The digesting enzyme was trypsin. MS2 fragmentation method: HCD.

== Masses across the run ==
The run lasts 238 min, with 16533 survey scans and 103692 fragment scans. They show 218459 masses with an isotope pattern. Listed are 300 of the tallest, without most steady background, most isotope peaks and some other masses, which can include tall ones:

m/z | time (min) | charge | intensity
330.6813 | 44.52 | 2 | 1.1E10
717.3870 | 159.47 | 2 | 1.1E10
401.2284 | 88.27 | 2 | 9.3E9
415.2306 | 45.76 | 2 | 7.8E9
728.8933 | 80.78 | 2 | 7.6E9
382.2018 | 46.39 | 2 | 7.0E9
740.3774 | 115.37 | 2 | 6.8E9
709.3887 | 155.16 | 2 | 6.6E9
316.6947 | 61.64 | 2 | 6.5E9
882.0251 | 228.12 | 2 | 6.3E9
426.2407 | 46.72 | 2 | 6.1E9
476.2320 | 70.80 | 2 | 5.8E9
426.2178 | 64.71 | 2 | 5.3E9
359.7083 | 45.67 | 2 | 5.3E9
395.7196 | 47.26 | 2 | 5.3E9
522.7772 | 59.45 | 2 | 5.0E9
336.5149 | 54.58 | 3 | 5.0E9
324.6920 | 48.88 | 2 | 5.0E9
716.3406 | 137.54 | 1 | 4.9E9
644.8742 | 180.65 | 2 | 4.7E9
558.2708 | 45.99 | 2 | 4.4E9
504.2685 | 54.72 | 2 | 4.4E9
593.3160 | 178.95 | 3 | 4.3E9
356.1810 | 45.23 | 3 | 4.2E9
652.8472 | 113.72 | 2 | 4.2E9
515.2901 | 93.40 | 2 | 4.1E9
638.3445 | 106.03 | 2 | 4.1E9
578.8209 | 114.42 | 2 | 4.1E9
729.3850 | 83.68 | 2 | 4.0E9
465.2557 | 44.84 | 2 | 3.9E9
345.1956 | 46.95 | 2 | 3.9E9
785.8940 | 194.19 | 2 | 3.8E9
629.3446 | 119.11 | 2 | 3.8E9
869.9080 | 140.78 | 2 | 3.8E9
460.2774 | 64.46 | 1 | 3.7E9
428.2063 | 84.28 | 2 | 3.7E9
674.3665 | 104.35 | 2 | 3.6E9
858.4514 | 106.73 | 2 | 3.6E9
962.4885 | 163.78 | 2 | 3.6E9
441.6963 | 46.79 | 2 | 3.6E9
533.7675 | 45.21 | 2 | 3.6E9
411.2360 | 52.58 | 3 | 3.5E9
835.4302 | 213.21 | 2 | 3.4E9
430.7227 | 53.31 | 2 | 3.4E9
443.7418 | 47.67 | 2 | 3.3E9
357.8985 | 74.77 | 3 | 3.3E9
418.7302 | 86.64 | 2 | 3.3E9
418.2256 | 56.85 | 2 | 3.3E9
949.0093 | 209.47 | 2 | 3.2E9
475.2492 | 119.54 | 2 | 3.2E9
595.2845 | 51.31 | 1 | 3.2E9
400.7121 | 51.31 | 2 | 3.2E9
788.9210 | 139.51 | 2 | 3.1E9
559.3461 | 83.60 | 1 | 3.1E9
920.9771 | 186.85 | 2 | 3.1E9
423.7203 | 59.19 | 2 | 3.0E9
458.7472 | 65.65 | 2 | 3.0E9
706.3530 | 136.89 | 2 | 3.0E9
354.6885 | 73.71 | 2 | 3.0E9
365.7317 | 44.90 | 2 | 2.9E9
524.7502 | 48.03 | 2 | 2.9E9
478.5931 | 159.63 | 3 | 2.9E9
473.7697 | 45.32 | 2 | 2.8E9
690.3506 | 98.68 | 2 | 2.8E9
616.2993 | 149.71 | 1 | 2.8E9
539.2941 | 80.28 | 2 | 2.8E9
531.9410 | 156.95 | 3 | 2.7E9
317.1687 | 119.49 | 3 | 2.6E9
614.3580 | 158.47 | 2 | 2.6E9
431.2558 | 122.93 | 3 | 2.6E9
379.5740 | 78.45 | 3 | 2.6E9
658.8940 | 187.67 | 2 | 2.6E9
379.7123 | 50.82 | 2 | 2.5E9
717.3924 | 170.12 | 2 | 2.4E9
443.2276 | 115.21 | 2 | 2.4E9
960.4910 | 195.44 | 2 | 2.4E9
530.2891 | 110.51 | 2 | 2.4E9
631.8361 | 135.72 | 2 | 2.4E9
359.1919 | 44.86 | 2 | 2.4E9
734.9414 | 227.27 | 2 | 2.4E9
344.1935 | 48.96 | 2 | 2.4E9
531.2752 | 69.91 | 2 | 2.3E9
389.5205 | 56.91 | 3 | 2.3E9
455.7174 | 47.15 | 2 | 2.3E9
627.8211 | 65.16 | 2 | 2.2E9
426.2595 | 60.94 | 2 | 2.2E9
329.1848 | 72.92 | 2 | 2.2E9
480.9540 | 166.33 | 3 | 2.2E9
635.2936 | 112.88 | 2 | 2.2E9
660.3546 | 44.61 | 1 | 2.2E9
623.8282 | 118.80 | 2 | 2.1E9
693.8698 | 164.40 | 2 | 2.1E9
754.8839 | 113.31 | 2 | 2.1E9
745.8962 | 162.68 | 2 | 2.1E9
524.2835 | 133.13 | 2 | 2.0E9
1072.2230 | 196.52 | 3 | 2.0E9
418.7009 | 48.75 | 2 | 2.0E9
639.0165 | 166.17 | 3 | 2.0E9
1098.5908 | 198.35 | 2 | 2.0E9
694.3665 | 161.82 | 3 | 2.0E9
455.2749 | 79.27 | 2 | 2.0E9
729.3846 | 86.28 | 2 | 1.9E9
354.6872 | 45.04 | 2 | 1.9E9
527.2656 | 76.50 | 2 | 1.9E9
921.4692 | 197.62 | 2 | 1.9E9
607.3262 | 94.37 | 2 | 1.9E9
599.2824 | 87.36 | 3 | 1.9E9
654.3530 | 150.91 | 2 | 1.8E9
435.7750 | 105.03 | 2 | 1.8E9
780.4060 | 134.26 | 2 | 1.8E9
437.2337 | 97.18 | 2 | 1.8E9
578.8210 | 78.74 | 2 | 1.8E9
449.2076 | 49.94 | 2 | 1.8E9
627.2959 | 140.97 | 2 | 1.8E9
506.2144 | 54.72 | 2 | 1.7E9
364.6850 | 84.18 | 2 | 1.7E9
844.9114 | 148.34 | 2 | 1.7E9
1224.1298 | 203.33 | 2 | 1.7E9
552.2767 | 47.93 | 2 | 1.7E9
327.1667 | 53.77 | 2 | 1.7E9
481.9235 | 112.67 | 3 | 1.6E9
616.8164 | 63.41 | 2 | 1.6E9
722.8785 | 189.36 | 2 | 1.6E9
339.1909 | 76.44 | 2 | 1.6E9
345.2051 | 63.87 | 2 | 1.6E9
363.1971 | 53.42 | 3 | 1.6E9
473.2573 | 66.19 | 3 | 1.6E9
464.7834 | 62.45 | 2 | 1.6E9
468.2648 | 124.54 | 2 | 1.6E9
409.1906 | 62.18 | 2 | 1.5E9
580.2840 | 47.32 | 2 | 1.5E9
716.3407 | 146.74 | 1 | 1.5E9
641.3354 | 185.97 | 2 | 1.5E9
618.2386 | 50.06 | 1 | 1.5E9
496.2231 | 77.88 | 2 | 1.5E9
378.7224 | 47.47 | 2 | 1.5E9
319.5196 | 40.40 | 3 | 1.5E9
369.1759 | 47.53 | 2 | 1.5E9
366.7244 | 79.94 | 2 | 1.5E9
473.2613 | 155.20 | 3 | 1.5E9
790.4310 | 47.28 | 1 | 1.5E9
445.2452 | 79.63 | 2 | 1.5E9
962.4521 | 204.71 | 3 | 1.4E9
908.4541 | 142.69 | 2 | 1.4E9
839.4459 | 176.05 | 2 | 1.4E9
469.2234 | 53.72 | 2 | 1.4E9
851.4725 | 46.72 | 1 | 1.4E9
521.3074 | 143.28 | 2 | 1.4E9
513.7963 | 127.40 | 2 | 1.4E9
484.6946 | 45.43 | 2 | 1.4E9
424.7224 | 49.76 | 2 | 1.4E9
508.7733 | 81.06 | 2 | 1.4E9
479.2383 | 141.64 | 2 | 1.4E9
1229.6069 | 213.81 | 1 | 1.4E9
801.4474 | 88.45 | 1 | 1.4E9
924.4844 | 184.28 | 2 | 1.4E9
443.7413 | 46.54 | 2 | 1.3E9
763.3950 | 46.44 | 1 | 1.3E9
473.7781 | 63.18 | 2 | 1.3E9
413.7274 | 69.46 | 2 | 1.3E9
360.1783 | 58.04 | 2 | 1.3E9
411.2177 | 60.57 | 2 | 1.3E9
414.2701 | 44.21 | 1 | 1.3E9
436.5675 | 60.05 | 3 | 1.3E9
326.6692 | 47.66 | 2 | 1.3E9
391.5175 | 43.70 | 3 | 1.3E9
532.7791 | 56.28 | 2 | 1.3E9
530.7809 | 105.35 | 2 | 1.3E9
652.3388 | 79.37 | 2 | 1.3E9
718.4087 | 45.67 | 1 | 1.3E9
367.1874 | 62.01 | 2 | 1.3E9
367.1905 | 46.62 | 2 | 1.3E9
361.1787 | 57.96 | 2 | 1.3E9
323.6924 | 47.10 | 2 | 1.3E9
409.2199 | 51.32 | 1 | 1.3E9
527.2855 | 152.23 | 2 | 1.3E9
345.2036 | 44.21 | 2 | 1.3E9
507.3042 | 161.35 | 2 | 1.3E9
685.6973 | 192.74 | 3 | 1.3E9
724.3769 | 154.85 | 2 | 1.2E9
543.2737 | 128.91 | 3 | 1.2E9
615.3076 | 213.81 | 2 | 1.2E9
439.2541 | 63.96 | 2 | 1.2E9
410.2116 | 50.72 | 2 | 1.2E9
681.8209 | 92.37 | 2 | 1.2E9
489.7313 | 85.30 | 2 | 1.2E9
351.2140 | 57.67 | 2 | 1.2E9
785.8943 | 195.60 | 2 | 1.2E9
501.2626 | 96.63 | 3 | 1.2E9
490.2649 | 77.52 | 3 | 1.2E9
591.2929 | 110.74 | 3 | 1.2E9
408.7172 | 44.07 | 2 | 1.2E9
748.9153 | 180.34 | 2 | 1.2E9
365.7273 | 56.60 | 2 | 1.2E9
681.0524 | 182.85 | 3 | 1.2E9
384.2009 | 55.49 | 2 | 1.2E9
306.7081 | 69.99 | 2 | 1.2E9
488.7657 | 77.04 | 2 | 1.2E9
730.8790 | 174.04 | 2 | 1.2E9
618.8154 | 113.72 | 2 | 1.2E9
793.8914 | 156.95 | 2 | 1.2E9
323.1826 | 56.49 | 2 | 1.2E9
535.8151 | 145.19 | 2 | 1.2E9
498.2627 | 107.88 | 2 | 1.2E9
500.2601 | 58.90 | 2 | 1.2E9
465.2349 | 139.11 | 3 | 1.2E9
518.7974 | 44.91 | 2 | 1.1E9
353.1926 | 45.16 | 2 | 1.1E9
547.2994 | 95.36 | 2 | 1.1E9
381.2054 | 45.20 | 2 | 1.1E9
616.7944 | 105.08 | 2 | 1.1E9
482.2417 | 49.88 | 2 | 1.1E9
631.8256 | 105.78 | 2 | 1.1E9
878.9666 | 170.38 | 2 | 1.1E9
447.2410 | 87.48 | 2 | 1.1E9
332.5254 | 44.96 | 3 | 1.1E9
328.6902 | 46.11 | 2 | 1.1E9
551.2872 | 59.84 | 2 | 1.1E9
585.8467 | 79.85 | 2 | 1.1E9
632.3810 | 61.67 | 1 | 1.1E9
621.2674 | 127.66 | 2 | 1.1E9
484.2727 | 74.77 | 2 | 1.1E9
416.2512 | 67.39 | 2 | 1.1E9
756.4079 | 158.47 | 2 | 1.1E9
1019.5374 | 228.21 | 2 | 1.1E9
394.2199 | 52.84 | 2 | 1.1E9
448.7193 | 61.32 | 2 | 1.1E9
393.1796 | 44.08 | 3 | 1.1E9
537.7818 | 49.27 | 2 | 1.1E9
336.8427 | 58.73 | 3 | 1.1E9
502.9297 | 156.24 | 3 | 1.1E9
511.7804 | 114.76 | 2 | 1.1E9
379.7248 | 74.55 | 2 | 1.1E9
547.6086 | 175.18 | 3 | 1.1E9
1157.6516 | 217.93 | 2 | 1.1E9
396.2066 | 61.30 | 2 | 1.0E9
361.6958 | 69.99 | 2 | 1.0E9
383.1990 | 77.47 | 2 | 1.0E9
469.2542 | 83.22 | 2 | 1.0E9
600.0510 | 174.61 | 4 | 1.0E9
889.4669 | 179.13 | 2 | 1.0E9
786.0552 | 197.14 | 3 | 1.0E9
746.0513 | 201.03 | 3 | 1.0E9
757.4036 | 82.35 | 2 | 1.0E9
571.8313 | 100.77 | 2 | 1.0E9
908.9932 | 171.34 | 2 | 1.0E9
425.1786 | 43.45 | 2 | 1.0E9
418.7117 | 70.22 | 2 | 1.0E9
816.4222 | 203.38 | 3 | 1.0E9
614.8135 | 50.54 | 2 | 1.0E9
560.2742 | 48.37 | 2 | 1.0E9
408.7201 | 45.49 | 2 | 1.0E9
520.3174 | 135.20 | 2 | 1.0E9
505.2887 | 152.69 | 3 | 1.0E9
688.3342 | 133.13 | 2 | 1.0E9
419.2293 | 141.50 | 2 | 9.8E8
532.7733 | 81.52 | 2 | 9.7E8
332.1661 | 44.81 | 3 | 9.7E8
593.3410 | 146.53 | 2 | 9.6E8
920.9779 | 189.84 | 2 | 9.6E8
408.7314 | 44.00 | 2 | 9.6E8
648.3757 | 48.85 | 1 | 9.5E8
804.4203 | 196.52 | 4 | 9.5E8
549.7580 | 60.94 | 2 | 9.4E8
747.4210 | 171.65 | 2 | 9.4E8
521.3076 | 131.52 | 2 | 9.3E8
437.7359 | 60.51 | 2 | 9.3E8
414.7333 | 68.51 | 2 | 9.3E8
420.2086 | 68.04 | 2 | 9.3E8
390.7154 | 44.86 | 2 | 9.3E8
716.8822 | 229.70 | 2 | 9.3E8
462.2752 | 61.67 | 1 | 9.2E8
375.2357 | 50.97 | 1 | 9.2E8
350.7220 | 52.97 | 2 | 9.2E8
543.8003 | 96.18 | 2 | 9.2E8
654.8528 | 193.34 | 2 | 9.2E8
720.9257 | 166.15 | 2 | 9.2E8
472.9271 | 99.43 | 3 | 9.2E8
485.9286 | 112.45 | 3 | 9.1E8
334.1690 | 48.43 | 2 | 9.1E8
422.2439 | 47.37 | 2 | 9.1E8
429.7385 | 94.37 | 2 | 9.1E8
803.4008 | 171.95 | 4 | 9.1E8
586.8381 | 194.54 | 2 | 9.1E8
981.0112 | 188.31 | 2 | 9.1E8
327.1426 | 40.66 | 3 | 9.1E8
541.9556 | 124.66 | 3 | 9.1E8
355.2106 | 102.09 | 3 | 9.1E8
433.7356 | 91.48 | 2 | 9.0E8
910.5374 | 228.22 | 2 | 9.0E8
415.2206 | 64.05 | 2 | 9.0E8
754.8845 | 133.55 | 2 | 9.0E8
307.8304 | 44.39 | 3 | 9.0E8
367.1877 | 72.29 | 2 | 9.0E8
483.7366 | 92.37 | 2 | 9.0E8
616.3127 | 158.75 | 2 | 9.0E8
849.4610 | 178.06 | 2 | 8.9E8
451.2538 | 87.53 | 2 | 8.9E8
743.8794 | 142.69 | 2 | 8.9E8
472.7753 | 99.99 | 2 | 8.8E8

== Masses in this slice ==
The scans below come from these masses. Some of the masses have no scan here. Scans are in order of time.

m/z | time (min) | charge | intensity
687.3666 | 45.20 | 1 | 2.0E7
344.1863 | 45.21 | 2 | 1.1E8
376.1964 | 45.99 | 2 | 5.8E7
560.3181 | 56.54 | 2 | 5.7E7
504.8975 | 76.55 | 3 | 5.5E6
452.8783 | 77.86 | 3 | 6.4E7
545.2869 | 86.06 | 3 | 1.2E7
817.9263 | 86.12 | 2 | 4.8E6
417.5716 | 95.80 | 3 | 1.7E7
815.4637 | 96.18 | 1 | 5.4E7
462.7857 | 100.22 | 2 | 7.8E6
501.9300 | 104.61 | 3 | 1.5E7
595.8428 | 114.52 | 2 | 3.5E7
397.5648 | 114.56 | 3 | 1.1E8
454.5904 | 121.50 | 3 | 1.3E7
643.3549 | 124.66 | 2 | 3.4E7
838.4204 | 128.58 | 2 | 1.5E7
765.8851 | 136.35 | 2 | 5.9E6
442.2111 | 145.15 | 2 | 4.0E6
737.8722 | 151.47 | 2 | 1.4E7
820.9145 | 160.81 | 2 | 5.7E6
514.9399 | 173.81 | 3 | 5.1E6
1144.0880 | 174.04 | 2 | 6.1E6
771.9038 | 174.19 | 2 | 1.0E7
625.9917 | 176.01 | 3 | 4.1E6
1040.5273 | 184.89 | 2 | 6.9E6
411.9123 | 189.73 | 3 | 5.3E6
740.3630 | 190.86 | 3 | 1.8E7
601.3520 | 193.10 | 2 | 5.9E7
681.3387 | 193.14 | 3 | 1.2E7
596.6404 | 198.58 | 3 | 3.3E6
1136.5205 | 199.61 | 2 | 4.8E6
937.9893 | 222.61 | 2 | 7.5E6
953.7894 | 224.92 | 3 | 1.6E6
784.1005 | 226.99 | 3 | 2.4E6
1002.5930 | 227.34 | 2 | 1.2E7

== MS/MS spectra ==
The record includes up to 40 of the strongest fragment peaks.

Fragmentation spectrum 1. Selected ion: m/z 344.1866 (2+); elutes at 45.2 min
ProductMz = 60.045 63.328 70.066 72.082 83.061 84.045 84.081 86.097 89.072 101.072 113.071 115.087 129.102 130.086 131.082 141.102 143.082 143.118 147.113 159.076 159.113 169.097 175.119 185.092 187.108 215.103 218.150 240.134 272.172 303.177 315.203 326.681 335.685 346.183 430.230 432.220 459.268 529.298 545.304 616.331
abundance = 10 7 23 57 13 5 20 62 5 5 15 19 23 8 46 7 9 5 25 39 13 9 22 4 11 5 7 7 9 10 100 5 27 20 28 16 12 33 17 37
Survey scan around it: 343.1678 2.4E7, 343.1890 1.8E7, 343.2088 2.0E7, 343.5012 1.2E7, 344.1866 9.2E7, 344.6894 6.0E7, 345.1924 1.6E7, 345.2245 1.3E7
Matches:
1) ASVDPAK (confident)
Matched peaks: Imm-S = 60.045 | Imm-P = 70.066 | Imm-V = 72.082 | Imm-K-NH3 = 84.081 | y1-H2O = 129.102 | y1-NH3 = 130.086 | a2 = 131.082 | int(PA-CO) = 141.102 | y1 = 147.113 | b2 = 159.076 | int(SV-CO) = 159.113 | int(PA) = 169.097 | int(SV) = 187.108 | int(VD) = 215.103 | y2 = 218.150 | b3-H2O = 240.134 | y3 = 315.203 | y4 = 430.230 | y5 = 529.298 | y6 = 616.331

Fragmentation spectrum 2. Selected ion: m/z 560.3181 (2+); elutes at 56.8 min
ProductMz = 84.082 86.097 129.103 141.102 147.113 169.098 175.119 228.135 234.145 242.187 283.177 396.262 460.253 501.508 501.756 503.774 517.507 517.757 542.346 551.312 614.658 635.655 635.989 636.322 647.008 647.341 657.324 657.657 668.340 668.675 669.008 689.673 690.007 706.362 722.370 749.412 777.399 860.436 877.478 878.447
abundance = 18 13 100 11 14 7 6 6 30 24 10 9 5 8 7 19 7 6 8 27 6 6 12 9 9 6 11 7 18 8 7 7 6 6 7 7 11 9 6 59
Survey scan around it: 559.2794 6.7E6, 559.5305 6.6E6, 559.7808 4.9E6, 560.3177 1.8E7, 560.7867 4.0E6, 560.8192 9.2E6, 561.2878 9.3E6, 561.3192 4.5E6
Matches:
1) LKTATEELSK (confident)
Matched peaks: Imm-K-NH3 = 84.082 | Imm-L/I = 86.097 | y1-H2O = 129.103 | y1 = 147.113 | y2 = 234.145 | b2 = 242.187 | b4-H2O = 396.262 | y9^2 = 503.774 | precursor-H2O^2 = 551.312 | y6 = 706.362 | y7 = 777.399 | y8-H2O = 860.436 | y8 = 878.447

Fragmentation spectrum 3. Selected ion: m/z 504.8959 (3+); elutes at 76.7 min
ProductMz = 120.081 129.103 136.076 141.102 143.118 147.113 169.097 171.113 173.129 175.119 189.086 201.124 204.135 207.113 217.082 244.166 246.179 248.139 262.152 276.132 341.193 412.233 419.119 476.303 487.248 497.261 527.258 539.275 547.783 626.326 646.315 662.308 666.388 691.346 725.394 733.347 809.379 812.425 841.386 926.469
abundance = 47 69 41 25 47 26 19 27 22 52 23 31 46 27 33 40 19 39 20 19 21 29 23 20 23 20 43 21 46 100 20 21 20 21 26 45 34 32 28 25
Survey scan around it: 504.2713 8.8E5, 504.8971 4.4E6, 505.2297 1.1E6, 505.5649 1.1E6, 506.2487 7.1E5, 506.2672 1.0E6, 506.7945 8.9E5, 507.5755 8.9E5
Matches:
1) MGDDPANSVVDAHGK (confident)
Matched peaks: y1-H2O = 129.103 | y1 = 147.113 | y2 = 204.135 | y3 = 341.193 | y4 = 412.233 | b4 = 419.119 | y5 = 527.258 | y11-NH3^2 = 539.275 | y11^2 = 547.783 | y6 = 626.326 | y7 = 725.394 | y8 = 812.425 | y9 = 926.469

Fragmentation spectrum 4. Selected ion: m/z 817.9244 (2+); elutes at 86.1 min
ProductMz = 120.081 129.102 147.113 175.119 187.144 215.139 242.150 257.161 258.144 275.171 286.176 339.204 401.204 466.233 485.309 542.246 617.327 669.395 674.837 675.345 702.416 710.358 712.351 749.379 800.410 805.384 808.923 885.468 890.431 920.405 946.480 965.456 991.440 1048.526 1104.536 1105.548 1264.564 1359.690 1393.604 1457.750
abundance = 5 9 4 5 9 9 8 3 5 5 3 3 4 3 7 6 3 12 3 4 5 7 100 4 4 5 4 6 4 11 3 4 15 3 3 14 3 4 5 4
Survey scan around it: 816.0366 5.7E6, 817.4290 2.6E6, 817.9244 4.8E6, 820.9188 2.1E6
Matches:
1) TLADKGYSEPSPIQK with an M+1 precursor (confident)
Matched peaks: y1-H2O = 129.102 | y1 = 147.113 | a2 = 187.144 | b2 = 215.139 | y2-H2O = 257.161 | y2-NH3 = 258.144 | y2 = 275.171 | b3 = 286.176 | int(PIQ) = 339.204 | b4 = 401.204 | y4 = 485.309 | y11^2 = 617.327 | y6 = 669.395 | y12^2 = 674.837 | y12^2 13C = 675.345 | y13^2 = 710.358 | b7 = 749.379 | precursor-NH3^2 = 808.923 | y8 = 885.468 | b9 = 965.456 | y9 = 1048.526 | y10 = 1105.548 | b13 = 1359.690

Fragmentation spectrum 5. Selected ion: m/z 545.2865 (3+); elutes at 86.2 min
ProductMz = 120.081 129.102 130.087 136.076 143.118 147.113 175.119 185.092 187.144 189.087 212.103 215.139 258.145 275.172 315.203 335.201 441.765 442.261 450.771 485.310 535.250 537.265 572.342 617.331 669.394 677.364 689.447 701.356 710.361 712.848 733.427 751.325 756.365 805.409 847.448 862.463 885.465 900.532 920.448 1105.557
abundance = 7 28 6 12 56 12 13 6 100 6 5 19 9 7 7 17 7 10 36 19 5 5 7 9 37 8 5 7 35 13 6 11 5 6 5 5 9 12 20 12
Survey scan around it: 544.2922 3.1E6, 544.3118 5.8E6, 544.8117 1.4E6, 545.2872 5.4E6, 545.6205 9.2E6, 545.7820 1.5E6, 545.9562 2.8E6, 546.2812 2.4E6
Matches:
1) TLADKGYSEPSPIQK (confident)
Matched peaks: y1-H2O = 129.102 | y1-NH3 = 130.087 | Imm-Y = 136.076 | y1 = 147.113 | int(PS) = 185.092 | a2 = 187.144 | b2 = 215.139 | y2-NH3 = 258.145 | y2 = 275.172 | y6^2 = 335.201 | y4 = 485.310 | y5 = 572.342 | y11^2 = 617.331 | y6 = 669.394 | y13-H2O^2 = 701.356 | y13^2 = 710.361 | y8 = 885.465 | y10 = 1105.557

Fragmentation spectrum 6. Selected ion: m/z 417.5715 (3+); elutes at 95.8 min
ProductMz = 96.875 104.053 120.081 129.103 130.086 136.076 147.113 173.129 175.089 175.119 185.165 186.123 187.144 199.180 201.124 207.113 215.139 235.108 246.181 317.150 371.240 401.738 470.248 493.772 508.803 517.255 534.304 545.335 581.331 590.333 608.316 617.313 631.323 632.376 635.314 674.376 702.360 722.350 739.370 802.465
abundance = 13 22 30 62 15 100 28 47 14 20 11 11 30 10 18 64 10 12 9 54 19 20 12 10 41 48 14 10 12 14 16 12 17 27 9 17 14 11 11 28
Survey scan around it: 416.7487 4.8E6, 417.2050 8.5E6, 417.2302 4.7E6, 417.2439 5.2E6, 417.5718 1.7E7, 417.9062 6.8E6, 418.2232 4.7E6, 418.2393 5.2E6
Matches:
1) AYTLKEEGIVK (confident)
Matched peaks: y1-H2O = 129.103 | y1-NH3 = 130.086 | Imm-Y = 136.076 | y1 = 147.113 | a2 = 207.113 | b2 = 235.108 | y2 = 246.181 | y7^2 = 401.738 | y9^2 = 508.803 | y5 = 545.335 | y10-H2O^2 = 581.331 | y10^2 = 590.333 | y6 = 674.376 | y7 = 802.465

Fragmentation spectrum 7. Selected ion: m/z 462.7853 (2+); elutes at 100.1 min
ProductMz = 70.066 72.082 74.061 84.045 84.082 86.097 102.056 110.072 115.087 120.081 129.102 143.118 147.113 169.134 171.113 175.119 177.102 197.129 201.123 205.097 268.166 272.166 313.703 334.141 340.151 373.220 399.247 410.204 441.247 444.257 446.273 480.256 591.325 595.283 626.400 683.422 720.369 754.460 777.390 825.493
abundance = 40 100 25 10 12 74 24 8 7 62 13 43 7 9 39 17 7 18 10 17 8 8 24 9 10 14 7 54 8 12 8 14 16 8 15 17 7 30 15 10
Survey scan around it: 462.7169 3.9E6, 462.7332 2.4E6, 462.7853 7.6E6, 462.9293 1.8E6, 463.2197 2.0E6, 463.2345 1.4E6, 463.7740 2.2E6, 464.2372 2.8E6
Matches:
1) VAAGPGLLAR (confident)
Matched peaks: Imm-P = 70.066 | Imm-V = 72.082 | Imm-L/I = 86.097 | a2 = 143.118 | b2 = 171.113 | y1 = 175.119 | int(PGL) = 268.166 | y6^2 = 313.703 | y6 = 626.400 | y7 = 683.422 | y8 = 754.460 | y9 = 825.493

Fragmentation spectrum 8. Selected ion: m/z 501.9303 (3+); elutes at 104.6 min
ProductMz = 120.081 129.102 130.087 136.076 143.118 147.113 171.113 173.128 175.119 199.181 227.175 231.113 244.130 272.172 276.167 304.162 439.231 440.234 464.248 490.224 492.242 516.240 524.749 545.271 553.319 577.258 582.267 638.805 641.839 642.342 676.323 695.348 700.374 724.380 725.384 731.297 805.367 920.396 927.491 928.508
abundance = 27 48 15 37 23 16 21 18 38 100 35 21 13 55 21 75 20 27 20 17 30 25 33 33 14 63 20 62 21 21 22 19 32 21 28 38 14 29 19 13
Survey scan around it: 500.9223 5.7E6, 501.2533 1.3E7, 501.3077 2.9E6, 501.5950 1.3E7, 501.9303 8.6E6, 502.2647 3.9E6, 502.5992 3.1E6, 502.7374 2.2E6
Matches:
1) LLLDKDEVSADER with an M+1 precursor (confident)
Matched peaks: y1 = 175.119 | a2 = 199.181 | b2 = 227.175 | int(DK) = 244.130 | y2 = 304.162 | y4 = 490.224 | y9-NH3^2 = 516.240 | y9^2 = 524.749 | y5 = 577.258 | y10^2 = 582.267 | y11^2 = 638.805 | y6 = 676.323 | y12^2 = 695.348 | y7 = 805.367 | y8 = 920.396

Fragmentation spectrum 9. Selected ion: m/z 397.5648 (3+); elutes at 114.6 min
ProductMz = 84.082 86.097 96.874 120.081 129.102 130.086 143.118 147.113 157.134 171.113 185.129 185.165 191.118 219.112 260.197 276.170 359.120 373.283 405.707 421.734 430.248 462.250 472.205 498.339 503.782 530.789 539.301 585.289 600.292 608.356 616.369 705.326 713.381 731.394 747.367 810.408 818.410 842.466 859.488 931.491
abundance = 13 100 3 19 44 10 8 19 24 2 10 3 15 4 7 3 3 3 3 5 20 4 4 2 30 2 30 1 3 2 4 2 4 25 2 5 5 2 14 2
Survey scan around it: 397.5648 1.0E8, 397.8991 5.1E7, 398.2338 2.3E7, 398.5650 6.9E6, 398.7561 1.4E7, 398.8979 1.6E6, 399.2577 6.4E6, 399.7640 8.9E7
Matches:
1) LAFKDNELIK (confident)
Matched peaks: Imm-K-NH3 = 84.082 | Imm-L/I = 86.097 | Imm-F = 120.081 | y1-H2O = 129.102 | y1-NH3 = 130.086 | y1 = 147.113 | a2 = 157.134 | b2 = 185.129 | int(AF-CO) = 191.118 | int(AF) = 219.112 | y2 = 260.197 | int(FK) = 276.170 | int(DNE) = 359.120 | y3 = 373.283 | y7-NH3^2 = 421.734 | y7^2 = 430.248 | int(DNEL) = 472.205 | y8^2 = 503.782 | y9-NH3^2 = 530.789 | y9^2 = 539.301 | y5 = 616.369 | y6-H2O = 713.381 | y6 = 731.394 | b7 = 818.410 | y7-NH3 = 842.466 | y7 = 859.488 | b8 = 931.491

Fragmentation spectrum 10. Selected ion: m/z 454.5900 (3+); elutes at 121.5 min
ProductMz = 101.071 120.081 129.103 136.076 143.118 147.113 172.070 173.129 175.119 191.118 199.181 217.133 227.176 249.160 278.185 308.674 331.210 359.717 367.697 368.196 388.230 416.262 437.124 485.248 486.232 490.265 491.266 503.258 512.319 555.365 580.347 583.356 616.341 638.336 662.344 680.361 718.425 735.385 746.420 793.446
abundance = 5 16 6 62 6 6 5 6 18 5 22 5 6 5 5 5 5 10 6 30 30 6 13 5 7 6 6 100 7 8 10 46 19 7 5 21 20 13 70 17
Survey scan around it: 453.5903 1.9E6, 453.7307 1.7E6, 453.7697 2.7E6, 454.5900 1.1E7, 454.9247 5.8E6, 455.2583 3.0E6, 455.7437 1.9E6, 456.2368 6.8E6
Matches:
1) LRELAYLN[+0.9840]GGVR (confident)
Matched peaks: Imm-Y = 136.076 | y1 = 175.119 | b3-H2O^2 = 191.118 | y6^2 = 308.674 | y3 = 331.210 | y4 = 388.230 | y5-NH3 = 486.232 | y5 = 503.258 | b4 = 512.319 | a5 = 555.365 | b5 = 583.356 | y6 = 616.341 | a6 = 718.425 | b6 = 746.420

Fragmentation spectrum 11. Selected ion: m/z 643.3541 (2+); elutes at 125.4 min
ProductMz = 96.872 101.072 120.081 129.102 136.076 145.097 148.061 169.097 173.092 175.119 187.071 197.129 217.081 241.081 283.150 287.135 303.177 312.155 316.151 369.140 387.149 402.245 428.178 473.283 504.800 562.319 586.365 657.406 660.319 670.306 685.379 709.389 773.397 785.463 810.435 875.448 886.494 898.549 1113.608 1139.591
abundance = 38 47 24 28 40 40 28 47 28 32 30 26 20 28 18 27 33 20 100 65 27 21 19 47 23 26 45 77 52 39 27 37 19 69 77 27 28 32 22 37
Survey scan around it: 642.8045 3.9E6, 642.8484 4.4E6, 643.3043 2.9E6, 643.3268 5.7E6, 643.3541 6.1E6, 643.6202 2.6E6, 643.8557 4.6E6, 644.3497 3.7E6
Matches:
1) EEQLQALAVAGR with an M+1 precursor (confident)
Matched peaks: Imm-Q = 101.072 | y1 = 175.119 | b2-H2O = 241.081 | y3 = 303.177 | b3-H2O = 369.140 | b3 = 387.149 | y4 = 402.245 | y5 = 473.283 | y6 = 586.365 | y7 = 657.406 | y8 = 785.463 | y9 = 898.549

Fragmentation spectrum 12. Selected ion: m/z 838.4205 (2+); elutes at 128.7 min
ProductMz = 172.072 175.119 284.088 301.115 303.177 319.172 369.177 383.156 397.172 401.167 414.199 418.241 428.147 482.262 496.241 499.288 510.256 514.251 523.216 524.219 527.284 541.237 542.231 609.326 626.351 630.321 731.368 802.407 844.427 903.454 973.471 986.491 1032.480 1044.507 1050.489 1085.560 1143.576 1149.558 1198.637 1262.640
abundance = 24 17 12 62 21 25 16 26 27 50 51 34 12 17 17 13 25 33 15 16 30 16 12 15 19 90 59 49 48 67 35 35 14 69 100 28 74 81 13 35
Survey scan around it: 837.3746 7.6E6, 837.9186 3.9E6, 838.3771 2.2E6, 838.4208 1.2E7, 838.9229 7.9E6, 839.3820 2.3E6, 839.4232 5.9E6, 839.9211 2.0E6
Matches:
1) GNELLVM[+15.9949]TATPDVGSR (confident)
Matched peaks: b2 = 172.072 | y1 = 175.119 | b3-NH3 = 284.088 | b3 = 301.115 | y3 = 319.172 | int(PDVG) = 369.177 | b4-NH3 = 397.172 | b4 = 414.199 | y4 = 418.241 | a5 = 499.288 | b5-NH3 = 510.256 | b5 = 527.284 | b6-NH3 = 609.326 | b6 = 626.351 | y6 = 630.321 | y7 = 731.368 | y8 = 802.407 | y9 = 903.454 | y10-CH4SO = 986.491 | y10-H2O = 1032.480 | y10 = 1050.489 | y11-CH4SO = 1085.560 | b11 = 1143.576 | y11 = 1149.558 | y12-CH4SO = 1198.637 | y12 = 1262.640

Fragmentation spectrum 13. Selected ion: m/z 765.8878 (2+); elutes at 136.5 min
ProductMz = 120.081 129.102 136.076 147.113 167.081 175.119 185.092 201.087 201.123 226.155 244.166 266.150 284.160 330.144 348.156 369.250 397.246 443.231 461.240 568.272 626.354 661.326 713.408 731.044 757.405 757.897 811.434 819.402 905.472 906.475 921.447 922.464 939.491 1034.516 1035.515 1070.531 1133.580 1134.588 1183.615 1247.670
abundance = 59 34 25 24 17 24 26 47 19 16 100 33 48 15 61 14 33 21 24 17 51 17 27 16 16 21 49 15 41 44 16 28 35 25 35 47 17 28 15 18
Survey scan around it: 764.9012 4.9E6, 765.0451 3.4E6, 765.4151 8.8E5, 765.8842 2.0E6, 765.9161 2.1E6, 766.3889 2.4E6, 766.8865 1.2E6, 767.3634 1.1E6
Matches:
1) EAFLMQGQPDAVPK (confident)
Matched peaks: Imm-F = 120.081 | y1-H2O = 129.102 | y1 = 147.113 | b2 = 201.087 | y2-H2O = 226.155 | y2 = 244.166 | b3-H2O = 330.144 | b3 = 348.156 | y4-NH3 = 397.246 | b4-H2O = 443.231 | b4 = 461.240 | y6 = 626.354 | y8 = 811.434 | y9-NH3 = 922.464 | y9 = 939.491 | y10 = 1070.531 | y11 = 1183.615

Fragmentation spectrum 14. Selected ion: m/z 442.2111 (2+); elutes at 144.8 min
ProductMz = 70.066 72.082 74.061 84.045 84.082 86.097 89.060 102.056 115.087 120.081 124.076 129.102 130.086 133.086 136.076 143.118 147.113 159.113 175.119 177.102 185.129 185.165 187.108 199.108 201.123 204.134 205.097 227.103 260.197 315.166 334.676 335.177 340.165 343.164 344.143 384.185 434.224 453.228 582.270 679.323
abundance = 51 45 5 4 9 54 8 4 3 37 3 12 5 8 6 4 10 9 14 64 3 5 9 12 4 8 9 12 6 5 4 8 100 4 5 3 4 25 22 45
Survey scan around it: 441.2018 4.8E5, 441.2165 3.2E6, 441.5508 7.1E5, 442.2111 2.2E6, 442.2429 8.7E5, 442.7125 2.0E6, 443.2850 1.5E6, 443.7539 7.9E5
Matches:
1) GFPEFMR (fairly confident)
Matched peaks: Imm-P = 70.066 | Imm-E-H2O = 84.045 | Imm-E = 102.056 | Imm-F = 120.081 | y1 = 175.119 | a2 = 177.102 | int(PE-CO) = 199.108 | b2 = 205.097 | int(PE) = 227.103 | y5^2 = 340.165 | y3 = 453.228 | y4 = 582.270 | y5 = 679.323

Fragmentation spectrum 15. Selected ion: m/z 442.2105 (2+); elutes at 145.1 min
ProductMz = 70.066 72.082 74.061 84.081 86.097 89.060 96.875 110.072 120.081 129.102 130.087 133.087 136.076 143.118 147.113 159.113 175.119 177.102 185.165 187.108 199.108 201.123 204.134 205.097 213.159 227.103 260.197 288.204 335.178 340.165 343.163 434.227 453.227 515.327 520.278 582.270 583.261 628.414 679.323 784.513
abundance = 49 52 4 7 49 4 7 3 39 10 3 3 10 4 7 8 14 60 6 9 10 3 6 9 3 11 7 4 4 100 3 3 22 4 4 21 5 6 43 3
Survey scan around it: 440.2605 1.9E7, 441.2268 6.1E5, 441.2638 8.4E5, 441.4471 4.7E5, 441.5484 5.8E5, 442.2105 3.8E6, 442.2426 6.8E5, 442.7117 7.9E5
Same precursor as scan 14 and at about the same time. The peaks in common include that scan's b2, y1, y3, y4, y5 and y5^2.
Matches:
1) GFPEFMR (fairly confident)
Matched peaks: Imm-P = 70.066 | Imm-F = 120.081 | y1 = 175.119 | a2 = 177.102 | int(PE-CO) = 199.108 | b2 = 205.097 | int(PE) = 227.103 | y5^2 = 340.165 | y3 = 453.227 | y4 = 582.270 | y5 = 679.323

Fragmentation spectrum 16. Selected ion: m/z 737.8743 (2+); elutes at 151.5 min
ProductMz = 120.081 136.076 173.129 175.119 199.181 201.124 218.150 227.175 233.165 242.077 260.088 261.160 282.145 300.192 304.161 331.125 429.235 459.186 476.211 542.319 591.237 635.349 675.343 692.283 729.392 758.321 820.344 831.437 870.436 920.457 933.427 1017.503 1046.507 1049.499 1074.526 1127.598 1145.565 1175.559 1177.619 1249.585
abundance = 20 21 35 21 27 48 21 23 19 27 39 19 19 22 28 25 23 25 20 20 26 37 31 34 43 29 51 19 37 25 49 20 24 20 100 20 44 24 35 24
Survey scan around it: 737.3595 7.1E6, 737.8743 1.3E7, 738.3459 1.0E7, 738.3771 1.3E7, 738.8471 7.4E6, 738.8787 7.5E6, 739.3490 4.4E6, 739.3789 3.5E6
Matches:
1) SLVELIQTN[+0.9840]GDER (confident)
Matched peaks: a2 = 173.129 | y1 = 175.119 | b2 = 201.124 | b3 = 300.192 | y2 = 304.161 | b4 = 429.235 | y4-NH3 = 459.186 | y4 = 476.211 | b5 = 542.319 | y5 = 591.237 | y6 = 692.283 | y7 = 820.344 | y8 = 933.427 | y9 = 1046.507 | y10 = 1175.559

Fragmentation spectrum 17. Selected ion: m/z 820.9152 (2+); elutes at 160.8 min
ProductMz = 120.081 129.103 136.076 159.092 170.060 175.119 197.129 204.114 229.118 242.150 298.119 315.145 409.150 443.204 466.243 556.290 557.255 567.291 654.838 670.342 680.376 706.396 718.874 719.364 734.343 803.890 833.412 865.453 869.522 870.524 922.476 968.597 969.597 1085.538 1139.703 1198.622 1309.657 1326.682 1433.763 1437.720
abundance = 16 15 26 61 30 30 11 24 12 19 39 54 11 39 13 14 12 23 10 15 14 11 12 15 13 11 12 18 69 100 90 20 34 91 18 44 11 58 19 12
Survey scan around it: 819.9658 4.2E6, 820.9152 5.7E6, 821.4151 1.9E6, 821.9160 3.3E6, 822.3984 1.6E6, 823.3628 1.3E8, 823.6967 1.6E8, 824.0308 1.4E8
Matches:
1) WQQLYGGQITSGFR (confident)
Matched peaks: Imm-F = 120.081 | Imm-Y = 136.076 | Imm-W = 159.092 | y1 = 175.119 | int(QL) = 242.150 | b2-NH3 = 298.119 | b2 = 315.145 | b3 = 443.204 | y4 = 466.243 | b4 = 556.290 | y5 = 567.291 | y12-H2O^2 = 654.838 | y6 = 680.376 | y13-H2O^2 = 718.874 | y8 = 865.453 | y9 = 922.476 | y10 = 1085.538 | y11 = 1198.622 | y12-NH3 = 1309.657 | y12 = 1326.682 | y13-NH3 = 1437.720

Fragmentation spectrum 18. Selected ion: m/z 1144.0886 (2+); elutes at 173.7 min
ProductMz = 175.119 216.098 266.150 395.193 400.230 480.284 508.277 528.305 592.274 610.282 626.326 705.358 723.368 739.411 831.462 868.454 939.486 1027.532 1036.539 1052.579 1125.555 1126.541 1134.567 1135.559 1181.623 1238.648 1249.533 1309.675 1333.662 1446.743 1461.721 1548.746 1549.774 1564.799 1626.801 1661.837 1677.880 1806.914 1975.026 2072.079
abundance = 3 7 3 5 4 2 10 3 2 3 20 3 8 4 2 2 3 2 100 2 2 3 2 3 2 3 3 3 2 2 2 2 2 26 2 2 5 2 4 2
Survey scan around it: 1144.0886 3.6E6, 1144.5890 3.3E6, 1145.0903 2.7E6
Matches:
1) SQPPAELPSAQELAEIPEGPAR (confident)
Matched peaks: y1 = 175.119 | b2 = 216.098 | int(PPA) = 266.150 | int(PPAE) = 395.193 | y4 = 400.230 | int(PPAEL) = 508.277 | b6-H2O = 592.274 | b6 = 610.282 | y6 = 626.326 | b7-H2O = 705.358 | b7 = 723.368 | y7 = 739.411 | y8 = 868.454 | y9 = 939.486 | y20-H2O^2 = 1027.532 | y20^2 = 1036.539 | y10 = 1052.579 | y11 = 1181.623 | y12 = 1309.675 | b15 = 1548.746 | y15 = 1564.799 | b16 = 1661.837 | y16 = 1677.880 | y17 = 1806.914 | y19 = 1975.026 | y20 = 2072.079

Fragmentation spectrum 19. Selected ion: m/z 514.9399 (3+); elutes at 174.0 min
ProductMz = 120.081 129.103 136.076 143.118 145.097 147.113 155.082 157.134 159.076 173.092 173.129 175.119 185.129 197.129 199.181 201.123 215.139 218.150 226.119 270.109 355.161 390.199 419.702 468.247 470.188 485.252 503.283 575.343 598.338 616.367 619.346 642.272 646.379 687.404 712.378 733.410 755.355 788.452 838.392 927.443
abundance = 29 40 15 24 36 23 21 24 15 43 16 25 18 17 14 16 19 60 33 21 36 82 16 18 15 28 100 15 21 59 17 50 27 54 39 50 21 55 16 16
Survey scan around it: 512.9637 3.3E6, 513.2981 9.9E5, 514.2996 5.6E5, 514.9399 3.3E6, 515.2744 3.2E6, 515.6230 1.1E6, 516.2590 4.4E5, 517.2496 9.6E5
Matches:
1) ATDPQELTALIGDAK (confident)
Matched peaks: y1-H2O = 129.103 | a2 = 145.097 | y1 = 147.113 | b2-H2O = 155.082 | int(AL-CO) = 157.134 | b2 = 173.092 | int(AL) = 185.129 | int(LT-H2O) = 197.129 | y2-NH3 = 201.123 | int(LT) = 215.139 | y2 = 218.150 | int(PQ) = 226.119 | b3-H2O = 270.109 | int(PQE) = 355.161 | y4 = 390.199 | int(PQEL) = 468.247 | int(DPQE) = 470.188 | y5 = 503.283 | y6 = 616.367 | y12-H2O^2 = 619.346 | b6 = 642.272 | y7 = 687.404 | b7 = 755.355 | y8 = 788.452 | b8-H2O = 838.392 | b9 = 927.443

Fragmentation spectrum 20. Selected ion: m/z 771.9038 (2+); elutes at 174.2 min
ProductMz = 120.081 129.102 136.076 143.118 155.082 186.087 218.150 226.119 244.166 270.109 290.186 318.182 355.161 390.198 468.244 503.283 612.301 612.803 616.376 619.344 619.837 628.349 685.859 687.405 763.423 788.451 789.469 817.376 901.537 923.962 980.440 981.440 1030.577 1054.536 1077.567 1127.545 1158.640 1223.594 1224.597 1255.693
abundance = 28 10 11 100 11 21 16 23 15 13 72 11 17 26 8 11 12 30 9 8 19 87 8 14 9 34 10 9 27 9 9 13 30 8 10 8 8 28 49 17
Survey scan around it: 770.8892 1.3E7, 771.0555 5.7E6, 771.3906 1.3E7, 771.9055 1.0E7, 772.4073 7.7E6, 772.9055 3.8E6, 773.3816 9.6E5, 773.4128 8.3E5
The same neutral mass as scan 19, in a different charge state and at about the same time. Shared peaks include that scan's y2, y4, y5, y7 and y8.
Matches:
1) ATDPQELTALIGDAK (confident)
Matched peaks: y1-H2O = 129.102 | b2-H2O = 155.082 | y2 = 218.150 | b3-H2O = 270.109 | int(PQE) = 355.161 | y4 = 390.198 | int(PQEL) = 468.244 | y5 = 503.283 | y12-H2O^2 = 619.344 | y12-NH3^2 = 619.837 | y12^2 = 628.349 | y13^2 = 685.859 | y7 = 687.405 | y8 = 788.451 | y9 = 901.537 | y10 = 1030.577 | y11 = 1158.640 | y12 = 1255.693

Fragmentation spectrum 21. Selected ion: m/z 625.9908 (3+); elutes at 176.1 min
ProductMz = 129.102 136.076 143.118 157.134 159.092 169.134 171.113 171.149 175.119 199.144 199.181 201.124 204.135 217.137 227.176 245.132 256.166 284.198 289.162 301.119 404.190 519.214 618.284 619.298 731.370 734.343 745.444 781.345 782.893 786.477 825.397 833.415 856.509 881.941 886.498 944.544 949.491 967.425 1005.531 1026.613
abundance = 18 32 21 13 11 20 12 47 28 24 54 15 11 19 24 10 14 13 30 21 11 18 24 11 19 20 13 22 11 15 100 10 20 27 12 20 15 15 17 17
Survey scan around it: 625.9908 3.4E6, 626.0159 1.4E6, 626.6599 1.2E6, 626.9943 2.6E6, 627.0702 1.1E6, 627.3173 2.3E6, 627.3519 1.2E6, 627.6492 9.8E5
Matches:
1) ILSGDRDLFQLVDDNR (confident)
Matched peaks: y1 = 175.119 | a2 = 199.181 | b2 = 227.176 | y2 = 289.162 | y3 = 404.190 | y4 = 519.214 | y5 = 618.284 | y6 = 731.370 | y14^2 = 825.397 | y15^2 = 881.941

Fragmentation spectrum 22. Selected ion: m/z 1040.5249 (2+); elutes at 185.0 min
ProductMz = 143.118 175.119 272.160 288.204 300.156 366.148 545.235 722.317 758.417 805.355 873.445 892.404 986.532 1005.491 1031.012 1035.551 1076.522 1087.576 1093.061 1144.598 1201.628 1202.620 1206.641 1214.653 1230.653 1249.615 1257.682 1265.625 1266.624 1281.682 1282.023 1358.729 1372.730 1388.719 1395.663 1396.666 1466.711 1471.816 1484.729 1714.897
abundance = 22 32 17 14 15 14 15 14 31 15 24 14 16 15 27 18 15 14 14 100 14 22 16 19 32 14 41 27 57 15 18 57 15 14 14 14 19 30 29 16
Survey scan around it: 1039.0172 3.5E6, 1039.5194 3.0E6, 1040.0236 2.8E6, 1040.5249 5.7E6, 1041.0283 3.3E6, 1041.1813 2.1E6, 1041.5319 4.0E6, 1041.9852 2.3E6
Matches:
1) FAM[+15.9949]N[+0.9840]GALTIGTLDGANVEIR (fairly confident)
Matched peaks: y1 = 175.119 | int(TIG) = 272.160 | y2 = 288.204 | b3 = 366.148 | b6-CH4SO = 545.235 | b7 = 722.317 | y7 = 758.417 | b8-H2O = 805.355 | y8 = 873.445 | y9 = 986.532 | y10 = 1087.576 | y11 = 1144.598 | y12 = 1257.682 | y13 = 1358.729 | y14 = 1471.816 | y17 = 1714.897

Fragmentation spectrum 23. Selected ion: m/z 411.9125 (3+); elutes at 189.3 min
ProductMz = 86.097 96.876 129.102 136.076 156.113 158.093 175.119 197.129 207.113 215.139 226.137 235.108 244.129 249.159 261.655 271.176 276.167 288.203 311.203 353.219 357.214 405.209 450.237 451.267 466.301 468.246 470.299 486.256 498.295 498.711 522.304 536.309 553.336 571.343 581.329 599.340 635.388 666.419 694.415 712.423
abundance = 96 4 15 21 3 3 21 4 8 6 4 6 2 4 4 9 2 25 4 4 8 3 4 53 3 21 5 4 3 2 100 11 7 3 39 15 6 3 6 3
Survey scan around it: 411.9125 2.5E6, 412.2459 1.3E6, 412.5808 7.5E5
Matches:
1) EIKDLLAYLR (confident)
Matched peaks: Imm-L/I = 86.097 | Imm-Y = 136.076 | y1-NH3 = 158.093 | y1 = 175.119 | int(AY-CO) = 207.113 | a2 = 215.139 | y3^2 = 226.137 | int(AY) = 235.108 | int(KD) = 244.129 | y4^2 = 261.655 | y2-NH3 = 271.176 | y2 = 288.203 | b3-H2O = 353.219 | int(IKD) = 357.214 | y3 = 451.267 | b4-H2O = 468.246 | int(IKDL) = 470.299 | b4 = 486.256 | y4 = 522.304 | a5 = 571.343 | b5-H2O = 581.329 | b5 = 599.340 | y5 = 635.388 | b6-H2O = 694.415 | b6 = 712.423

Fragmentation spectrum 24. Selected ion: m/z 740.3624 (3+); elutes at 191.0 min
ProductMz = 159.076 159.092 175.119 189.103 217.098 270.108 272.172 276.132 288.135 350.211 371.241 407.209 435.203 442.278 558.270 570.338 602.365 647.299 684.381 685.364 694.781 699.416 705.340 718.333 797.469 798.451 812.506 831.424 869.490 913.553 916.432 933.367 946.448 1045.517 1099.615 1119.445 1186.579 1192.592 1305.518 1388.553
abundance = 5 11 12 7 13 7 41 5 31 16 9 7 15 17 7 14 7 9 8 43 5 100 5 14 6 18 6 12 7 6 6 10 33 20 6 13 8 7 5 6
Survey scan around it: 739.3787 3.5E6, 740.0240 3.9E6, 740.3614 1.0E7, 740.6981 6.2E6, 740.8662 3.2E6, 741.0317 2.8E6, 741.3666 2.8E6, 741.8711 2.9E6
Matches:
1) SADSDRDWWGETLPSLVQR with an M+1 precursor (fairly confident)
Matched peaks: b2 = 159.076 | Imm-W = 159.092 | y1 = 175.119 | y6^2 = 350.211 | y5 = 602.365 | b12-H2O^2 = 694.781 | y6 = 699.416 | y7 = 812.506 | y8 = 913.553 | b8 = 933.367 | y10 = 1099.615 | b9 = 1119.445 | b11 = 1305.518 | b12-H2O = 1388.553

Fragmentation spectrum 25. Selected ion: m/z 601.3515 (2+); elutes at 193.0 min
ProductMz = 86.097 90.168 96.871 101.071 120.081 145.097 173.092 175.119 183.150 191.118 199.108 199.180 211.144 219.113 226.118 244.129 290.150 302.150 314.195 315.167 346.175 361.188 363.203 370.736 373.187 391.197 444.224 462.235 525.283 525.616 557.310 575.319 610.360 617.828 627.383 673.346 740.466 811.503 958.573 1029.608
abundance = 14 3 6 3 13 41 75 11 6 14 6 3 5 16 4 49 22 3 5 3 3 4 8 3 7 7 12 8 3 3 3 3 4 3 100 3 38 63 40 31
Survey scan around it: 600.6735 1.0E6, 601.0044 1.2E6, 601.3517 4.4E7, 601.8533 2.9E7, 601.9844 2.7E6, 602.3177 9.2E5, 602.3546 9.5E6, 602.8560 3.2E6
Matches:
1) TAAFALPLLER (confident)
Matched peaks: Imm-L/I = 86.097 | Imm-F = 120.081 | a2 = 145.097 | b2 = 173.092 | y1 = 175.119 | int(LP-CO) = 183.150 | int(AF-CO) = 191.118 | int(LP) = 211.144 | int(AF) = 219.113 | b3-H2O = 226.118 | b3 = 244.129 | int(AAF) = 290.150 | y5^2 = 314.195 | int(AAFA) = 361.188 | a4 = 363.203 | y6^2 = 370.736 | b4-H2O = 373.187 | b4 = 391.197 | b5-H2O = 444.224 | b5 = 462.235 | b6-H2O = 557.310 | b6 = 575.319 | y5-NH3 = 610.360 | y5 = 627.383 | y6 = 740.466 | y7 = 811.503 | y8 = 958.573 | y9 = 1029.608

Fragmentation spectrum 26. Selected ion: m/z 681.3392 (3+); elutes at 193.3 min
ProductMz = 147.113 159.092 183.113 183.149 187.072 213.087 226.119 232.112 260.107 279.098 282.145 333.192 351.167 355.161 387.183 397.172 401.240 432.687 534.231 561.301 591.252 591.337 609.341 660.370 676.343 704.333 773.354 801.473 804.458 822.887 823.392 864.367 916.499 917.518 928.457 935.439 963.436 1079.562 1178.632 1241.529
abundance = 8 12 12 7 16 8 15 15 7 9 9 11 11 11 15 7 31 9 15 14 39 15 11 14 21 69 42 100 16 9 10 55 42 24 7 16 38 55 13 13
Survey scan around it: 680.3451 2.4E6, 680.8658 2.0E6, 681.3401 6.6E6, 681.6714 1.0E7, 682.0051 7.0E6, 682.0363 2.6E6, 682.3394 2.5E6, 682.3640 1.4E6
Matches:
1) RFDDGIC[+57.0215]VYDPLTELTK (confident)
Matched peaks: y1 = 147.113 | int(DP) = 213.087 | int(C[+57.0215]V-CO) = 232.112 | int(C[+57.0215]V) = 260.107 | int(YD) = 279.098 | y7^2 = 401.240 | b7^2 = 432.687 | b4 = 534.231 | b5 = 591.252 | y5 = 591.337 | a6 = 676.343 | b6 = 704.333 | y7 = 801.473 | b7 = 864.367 | y8 = 916.499 | a8 = 935.439 | b8 = 963.436 | y9 = 1079.562 | y10 = 1178.632 | b10 = 1241.529

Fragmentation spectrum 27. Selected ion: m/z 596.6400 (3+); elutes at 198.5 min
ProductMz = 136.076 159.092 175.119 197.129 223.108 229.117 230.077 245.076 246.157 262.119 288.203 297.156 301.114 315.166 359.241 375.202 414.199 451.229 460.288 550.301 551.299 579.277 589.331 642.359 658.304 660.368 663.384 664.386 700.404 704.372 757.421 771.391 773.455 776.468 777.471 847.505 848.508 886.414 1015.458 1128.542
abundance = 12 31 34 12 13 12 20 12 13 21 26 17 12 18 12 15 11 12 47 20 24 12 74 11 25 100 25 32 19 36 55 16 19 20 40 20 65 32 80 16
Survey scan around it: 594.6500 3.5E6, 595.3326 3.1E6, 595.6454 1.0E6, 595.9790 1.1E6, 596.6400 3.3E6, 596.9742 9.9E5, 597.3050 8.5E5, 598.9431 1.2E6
Matches:
1) KGDELDLDELAETLAR (confident)
Matched peaks: y1 = 175.119 | int(LD) = 229.117 | int(DE) = 245.076 | y2 = 246.157 | y3 = 359.241 | y4 = 460.288 | y5 = 589.331 | y6-H2O = 642.359 | b6 = 658.304 | y6 = 660.368 | b7 = 771.391 | y7 = 773.455 | b8 = 886.414 | b9 = 1015.458 | b10 = 1128.542

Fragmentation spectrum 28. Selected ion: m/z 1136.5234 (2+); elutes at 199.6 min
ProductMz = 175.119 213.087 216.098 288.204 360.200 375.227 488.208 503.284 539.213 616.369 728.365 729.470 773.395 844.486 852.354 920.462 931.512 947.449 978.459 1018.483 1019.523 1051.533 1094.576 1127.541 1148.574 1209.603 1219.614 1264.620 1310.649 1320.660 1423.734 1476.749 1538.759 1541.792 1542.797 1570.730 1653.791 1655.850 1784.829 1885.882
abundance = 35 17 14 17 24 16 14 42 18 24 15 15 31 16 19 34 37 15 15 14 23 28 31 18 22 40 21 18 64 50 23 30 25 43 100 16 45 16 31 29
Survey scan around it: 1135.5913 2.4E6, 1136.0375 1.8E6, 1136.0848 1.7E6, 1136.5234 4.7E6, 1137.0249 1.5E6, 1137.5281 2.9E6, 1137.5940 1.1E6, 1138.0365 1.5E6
Matches:
1) GNSQTMDDLTDYSDLIQEVK (confident)
Matched peaks: y3 = 375.227 | b5 = 488.208 | y4 = 503.284 | y5 = 616.369 | y7 = 844.486 | y8 = 931.512 | y9 = 1094.576 | y10 = 1209.603 | y11 = 1310.649 | y12 = 1423.734 | y13 = 1538.759 | y14 = 1653.791 | y15 = 1784.829 | y16 = 1885.882

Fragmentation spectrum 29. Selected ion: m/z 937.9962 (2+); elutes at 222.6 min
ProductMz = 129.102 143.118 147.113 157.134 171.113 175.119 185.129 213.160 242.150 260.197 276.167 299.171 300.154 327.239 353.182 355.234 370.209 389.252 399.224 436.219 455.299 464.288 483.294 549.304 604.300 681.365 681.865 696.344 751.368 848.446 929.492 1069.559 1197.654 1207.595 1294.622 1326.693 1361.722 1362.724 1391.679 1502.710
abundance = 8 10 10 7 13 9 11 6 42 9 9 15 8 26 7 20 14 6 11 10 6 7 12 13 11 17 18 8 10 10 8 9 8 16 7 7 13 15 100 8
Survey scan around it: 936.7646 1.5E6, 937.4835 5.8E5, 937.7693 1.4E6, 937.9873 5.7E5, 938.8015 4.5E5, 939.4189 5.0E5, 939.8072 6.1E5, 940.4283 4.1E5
Matches:
1) ALGLQPSPFDC[+57.0215]WLITR with an M+1 precursor (fairly confident)
Matched peaks: int(LG-CO) = 143.118 | a2 = 157.134 | int(LG) = 171.113 | y1 = 175.119 | b2 = 185.129 | b3 = 242.150 | y2 = 276.167 | int(GLQ) = 299.171 | a4 = 327.239 | b4 = 355.234 | y3 = 389.252 | a5 = 455.299 | b5 = 483.294 | y9^2 = 604.300 | y11^2 = 696.344 | y12-H2O^2 = 751.368 | y6 = 848.446 | y9 = 1207.595 | y10 = 1294.622 | y11 = 1391.679 | y12-NH3 = 1502.710

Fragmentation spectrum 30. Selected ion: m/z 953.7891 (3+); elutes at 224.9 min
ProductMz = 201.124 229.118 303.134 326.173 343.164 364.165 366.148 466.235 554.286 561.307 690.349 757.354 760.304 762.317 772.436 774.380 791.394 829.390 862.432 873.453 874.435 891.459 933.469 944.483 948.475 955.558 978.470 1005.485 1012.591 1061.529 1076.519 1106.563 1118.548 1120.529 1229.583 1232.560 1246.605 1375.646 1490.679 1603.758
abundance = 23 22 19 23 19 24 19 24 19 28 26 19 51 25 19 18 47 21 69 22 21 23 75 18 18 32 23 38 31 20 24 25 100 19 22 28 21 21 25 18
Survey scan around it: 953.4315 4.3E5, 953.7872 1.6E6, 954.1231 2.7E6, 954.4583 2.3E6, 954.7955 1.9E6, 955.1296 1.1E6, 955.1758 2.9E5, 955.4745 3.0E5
Matches:
1) SVYNQSLVAFM[+15.9949]LDEQGQAATEDWIK (confident)
Matched peaks: int(SL) = 201.124 | int(LD) = 229.118 | int(AFM[+15.9949]) = 366.148 | y4 = 561.307 | y5 = 690.349 | b7-H2O = 774.380 | y6 = 791.394 | y7 = 862.432 | b8-H2O = 873.453 | b8-NH3 = 874.435 | b8 = 891.459 | y8 = 933.469 | b9-H2O = 944.483 | y9 = 1061.529 | y10 = 1118.548 | y11-NH3 = 1229.583 | y11 = 1246.605 | y12 = 1375.646 | y13 = 1490.679 | y14 = 1603.758

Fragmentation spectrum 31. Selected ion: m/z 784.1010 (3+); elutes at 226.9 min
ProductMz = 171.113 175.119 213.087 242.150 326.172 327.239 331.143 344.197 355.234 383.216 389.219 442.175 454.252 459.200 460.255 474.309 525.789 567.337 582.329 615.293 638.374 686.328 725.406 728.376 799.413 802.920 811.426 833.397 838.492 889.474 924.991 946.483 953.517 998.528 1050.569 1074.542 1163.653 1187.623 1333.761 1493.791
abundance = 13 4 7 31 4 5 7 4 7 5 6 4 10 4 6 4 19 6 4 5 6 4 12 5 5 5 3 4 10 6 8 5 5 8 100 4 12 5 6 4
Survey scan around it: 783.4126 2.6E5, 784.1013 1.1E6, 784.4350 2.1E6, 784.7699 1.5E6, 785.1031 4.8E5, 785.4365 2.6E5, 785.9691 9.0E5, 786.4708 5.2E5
Matches:
1) GIALFAGVQC[+57.0215]GLIPDLSAIAAHR (fairly confident)
Matched peaks: b2 = 171.113 | y1 = 175.119 | int(PD) = 213.087 | b3 = 242.150 | int(IPD) = 326.172 | a4 = 327.239 | int(C[+57.0215]GL) = 331.143 | b4 = 355.234 | y3 = 383.216 | int(LFAG) = 389.219 | y4 = 454.252 | int(QC[+57.0215]GL) = 459.200 | y10^2 = 525.789 | y5 = 567.337 | y11^2 = 582.329 | y6 = 638.374 | y7 = 725.406 | y15-NH3^2 = 802.920 | y15^2 = 811.426 | y8 = 838.492 | y17^2 = 889.474 | y18^2 = 924.991 | y9 = 953.517 | y19^2 = 998.528 | y10 = 1050.569 | b11 = 1074.542 | y11 = 1163.653 | b12 = 1187.623 | y13 = 1333.761 | y14 = 1493.791

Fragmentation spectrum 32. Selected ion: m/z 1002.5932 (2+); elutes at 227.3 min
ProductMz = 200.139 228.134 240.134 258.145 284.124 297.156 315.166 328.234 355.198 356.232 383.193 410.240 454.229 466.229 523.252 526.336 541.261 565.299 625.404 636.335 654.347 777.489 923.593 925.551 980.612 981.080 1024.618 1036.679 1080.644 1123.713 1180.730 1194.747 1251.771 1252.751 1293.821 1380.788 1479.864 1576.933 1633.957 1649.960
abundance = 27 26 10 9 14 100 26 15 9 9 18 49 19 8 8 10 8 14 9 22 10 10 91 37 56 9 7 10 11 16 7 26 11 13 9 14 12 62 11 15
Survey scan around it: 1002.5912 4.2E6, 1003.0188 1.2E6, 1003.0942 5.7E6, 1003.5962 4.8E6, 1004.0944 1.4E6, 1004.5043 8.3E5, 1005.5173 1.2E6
Matches:
1) [+57.0215]-AVSIPDAVASLPPAALTLLK (tentative)
Matched peaks: a2 = 200.139 | b2 = 228.134 | int(PAA) = 240.134 | int(VAS) = 258.145 | int(PDA) = 284.124 | b3-H2O = 297.156 | b3 = 315.166 | int(PDAV) = 383.193 | b4-H2O = 410.240 | int(PDAVA) = 454.229 | int(PDAVAS) = 541.261 | y9 = 923.593 | y10 = 1036.679 | y11 = 1123.713 | y12 = 1194.747 | y13 = 1293.821 | y16 = 1576.933

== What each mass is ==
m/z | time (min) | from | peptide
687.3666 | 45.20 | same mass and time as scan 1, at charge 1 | ASVDPAK
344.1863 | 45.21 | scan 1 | ASVDPAK
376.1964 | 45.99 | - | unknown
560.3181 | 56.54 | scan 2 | LKTATEELSK
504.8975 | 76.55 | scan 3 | MGDDPANSVVDAHGK
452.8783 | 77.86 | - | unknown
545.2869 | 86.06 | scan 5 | TLADKGYSEPSPIQK
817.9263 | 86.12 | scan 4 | TLADKGYSEPSPIQK with an M+1 precursor
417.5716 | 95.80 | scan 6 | AYTLKEEGIVK
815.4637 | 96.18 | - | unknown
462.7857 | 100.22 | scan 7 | VAAGPGLLAR
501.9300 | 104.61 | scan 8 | LLLDKDEVSADER with an M+1 precursor
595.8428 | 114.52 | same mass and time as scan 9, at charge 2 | LAFKDNELIK
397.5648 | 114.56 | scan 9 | LAFKDNELIK
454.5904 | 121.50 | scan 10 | LRELAYLN[+0.9840]GGVR
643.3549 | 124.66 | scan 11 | EEQLQALAVAGR with an M+1 precursor
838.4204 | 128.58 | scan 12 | GNELLVM[+15.9949]TATPDVGSR
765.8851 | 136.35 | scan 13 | EAFLMQGQPDAVPK
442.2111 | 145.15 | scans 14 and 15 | GFPEFMR
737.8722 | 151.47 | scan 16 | SLVELIQTN[+0.9840]GDER
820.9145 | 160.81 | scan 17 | WQQLYGGQITSGFR
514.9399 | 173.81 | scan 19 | ATDPQELTALIGDAK
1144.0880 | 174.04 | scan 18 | SQPPAELPSAQELAEIPEGPAR
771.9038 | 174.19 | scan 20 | ATDPQELTALIGDAK
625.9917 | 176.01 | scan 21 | ILSGDRDLFQLVDDNR
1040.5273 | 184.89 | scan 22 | FAM[+15.9949]N[+0.9840]GALTIGTLDGANVEIR
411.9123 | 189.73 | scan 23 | EIKDLLAYLR
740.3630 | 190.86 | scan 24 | SADSDRDWWGETLPSLVQR with an M+1 precursor
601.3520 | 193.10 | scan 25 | TAAFALPLLER
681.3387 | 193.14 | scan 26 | RFDDGIC[+57.0215]VYDPLTELTK
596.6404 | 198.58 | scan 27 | KGDELDLDELAETLAR
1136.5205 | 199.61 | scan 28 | GNSQTMDDLTDYSDLIQEVK
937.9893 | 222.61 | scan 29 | ALGLQPSPFDC[+57.0215]WLITR with an M+1 precursor
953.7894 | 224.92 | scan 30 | SVYNQSLVAFM[+15.9949]LDEQGQAATEDWIK
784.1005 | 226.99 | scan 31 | GIALFAGVQC[+57.0215]GLIPDLSAIAAHR
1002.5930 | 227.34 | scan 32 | [+57.0215]-AVSIPDAVASLPPAALTLLK (only a guess)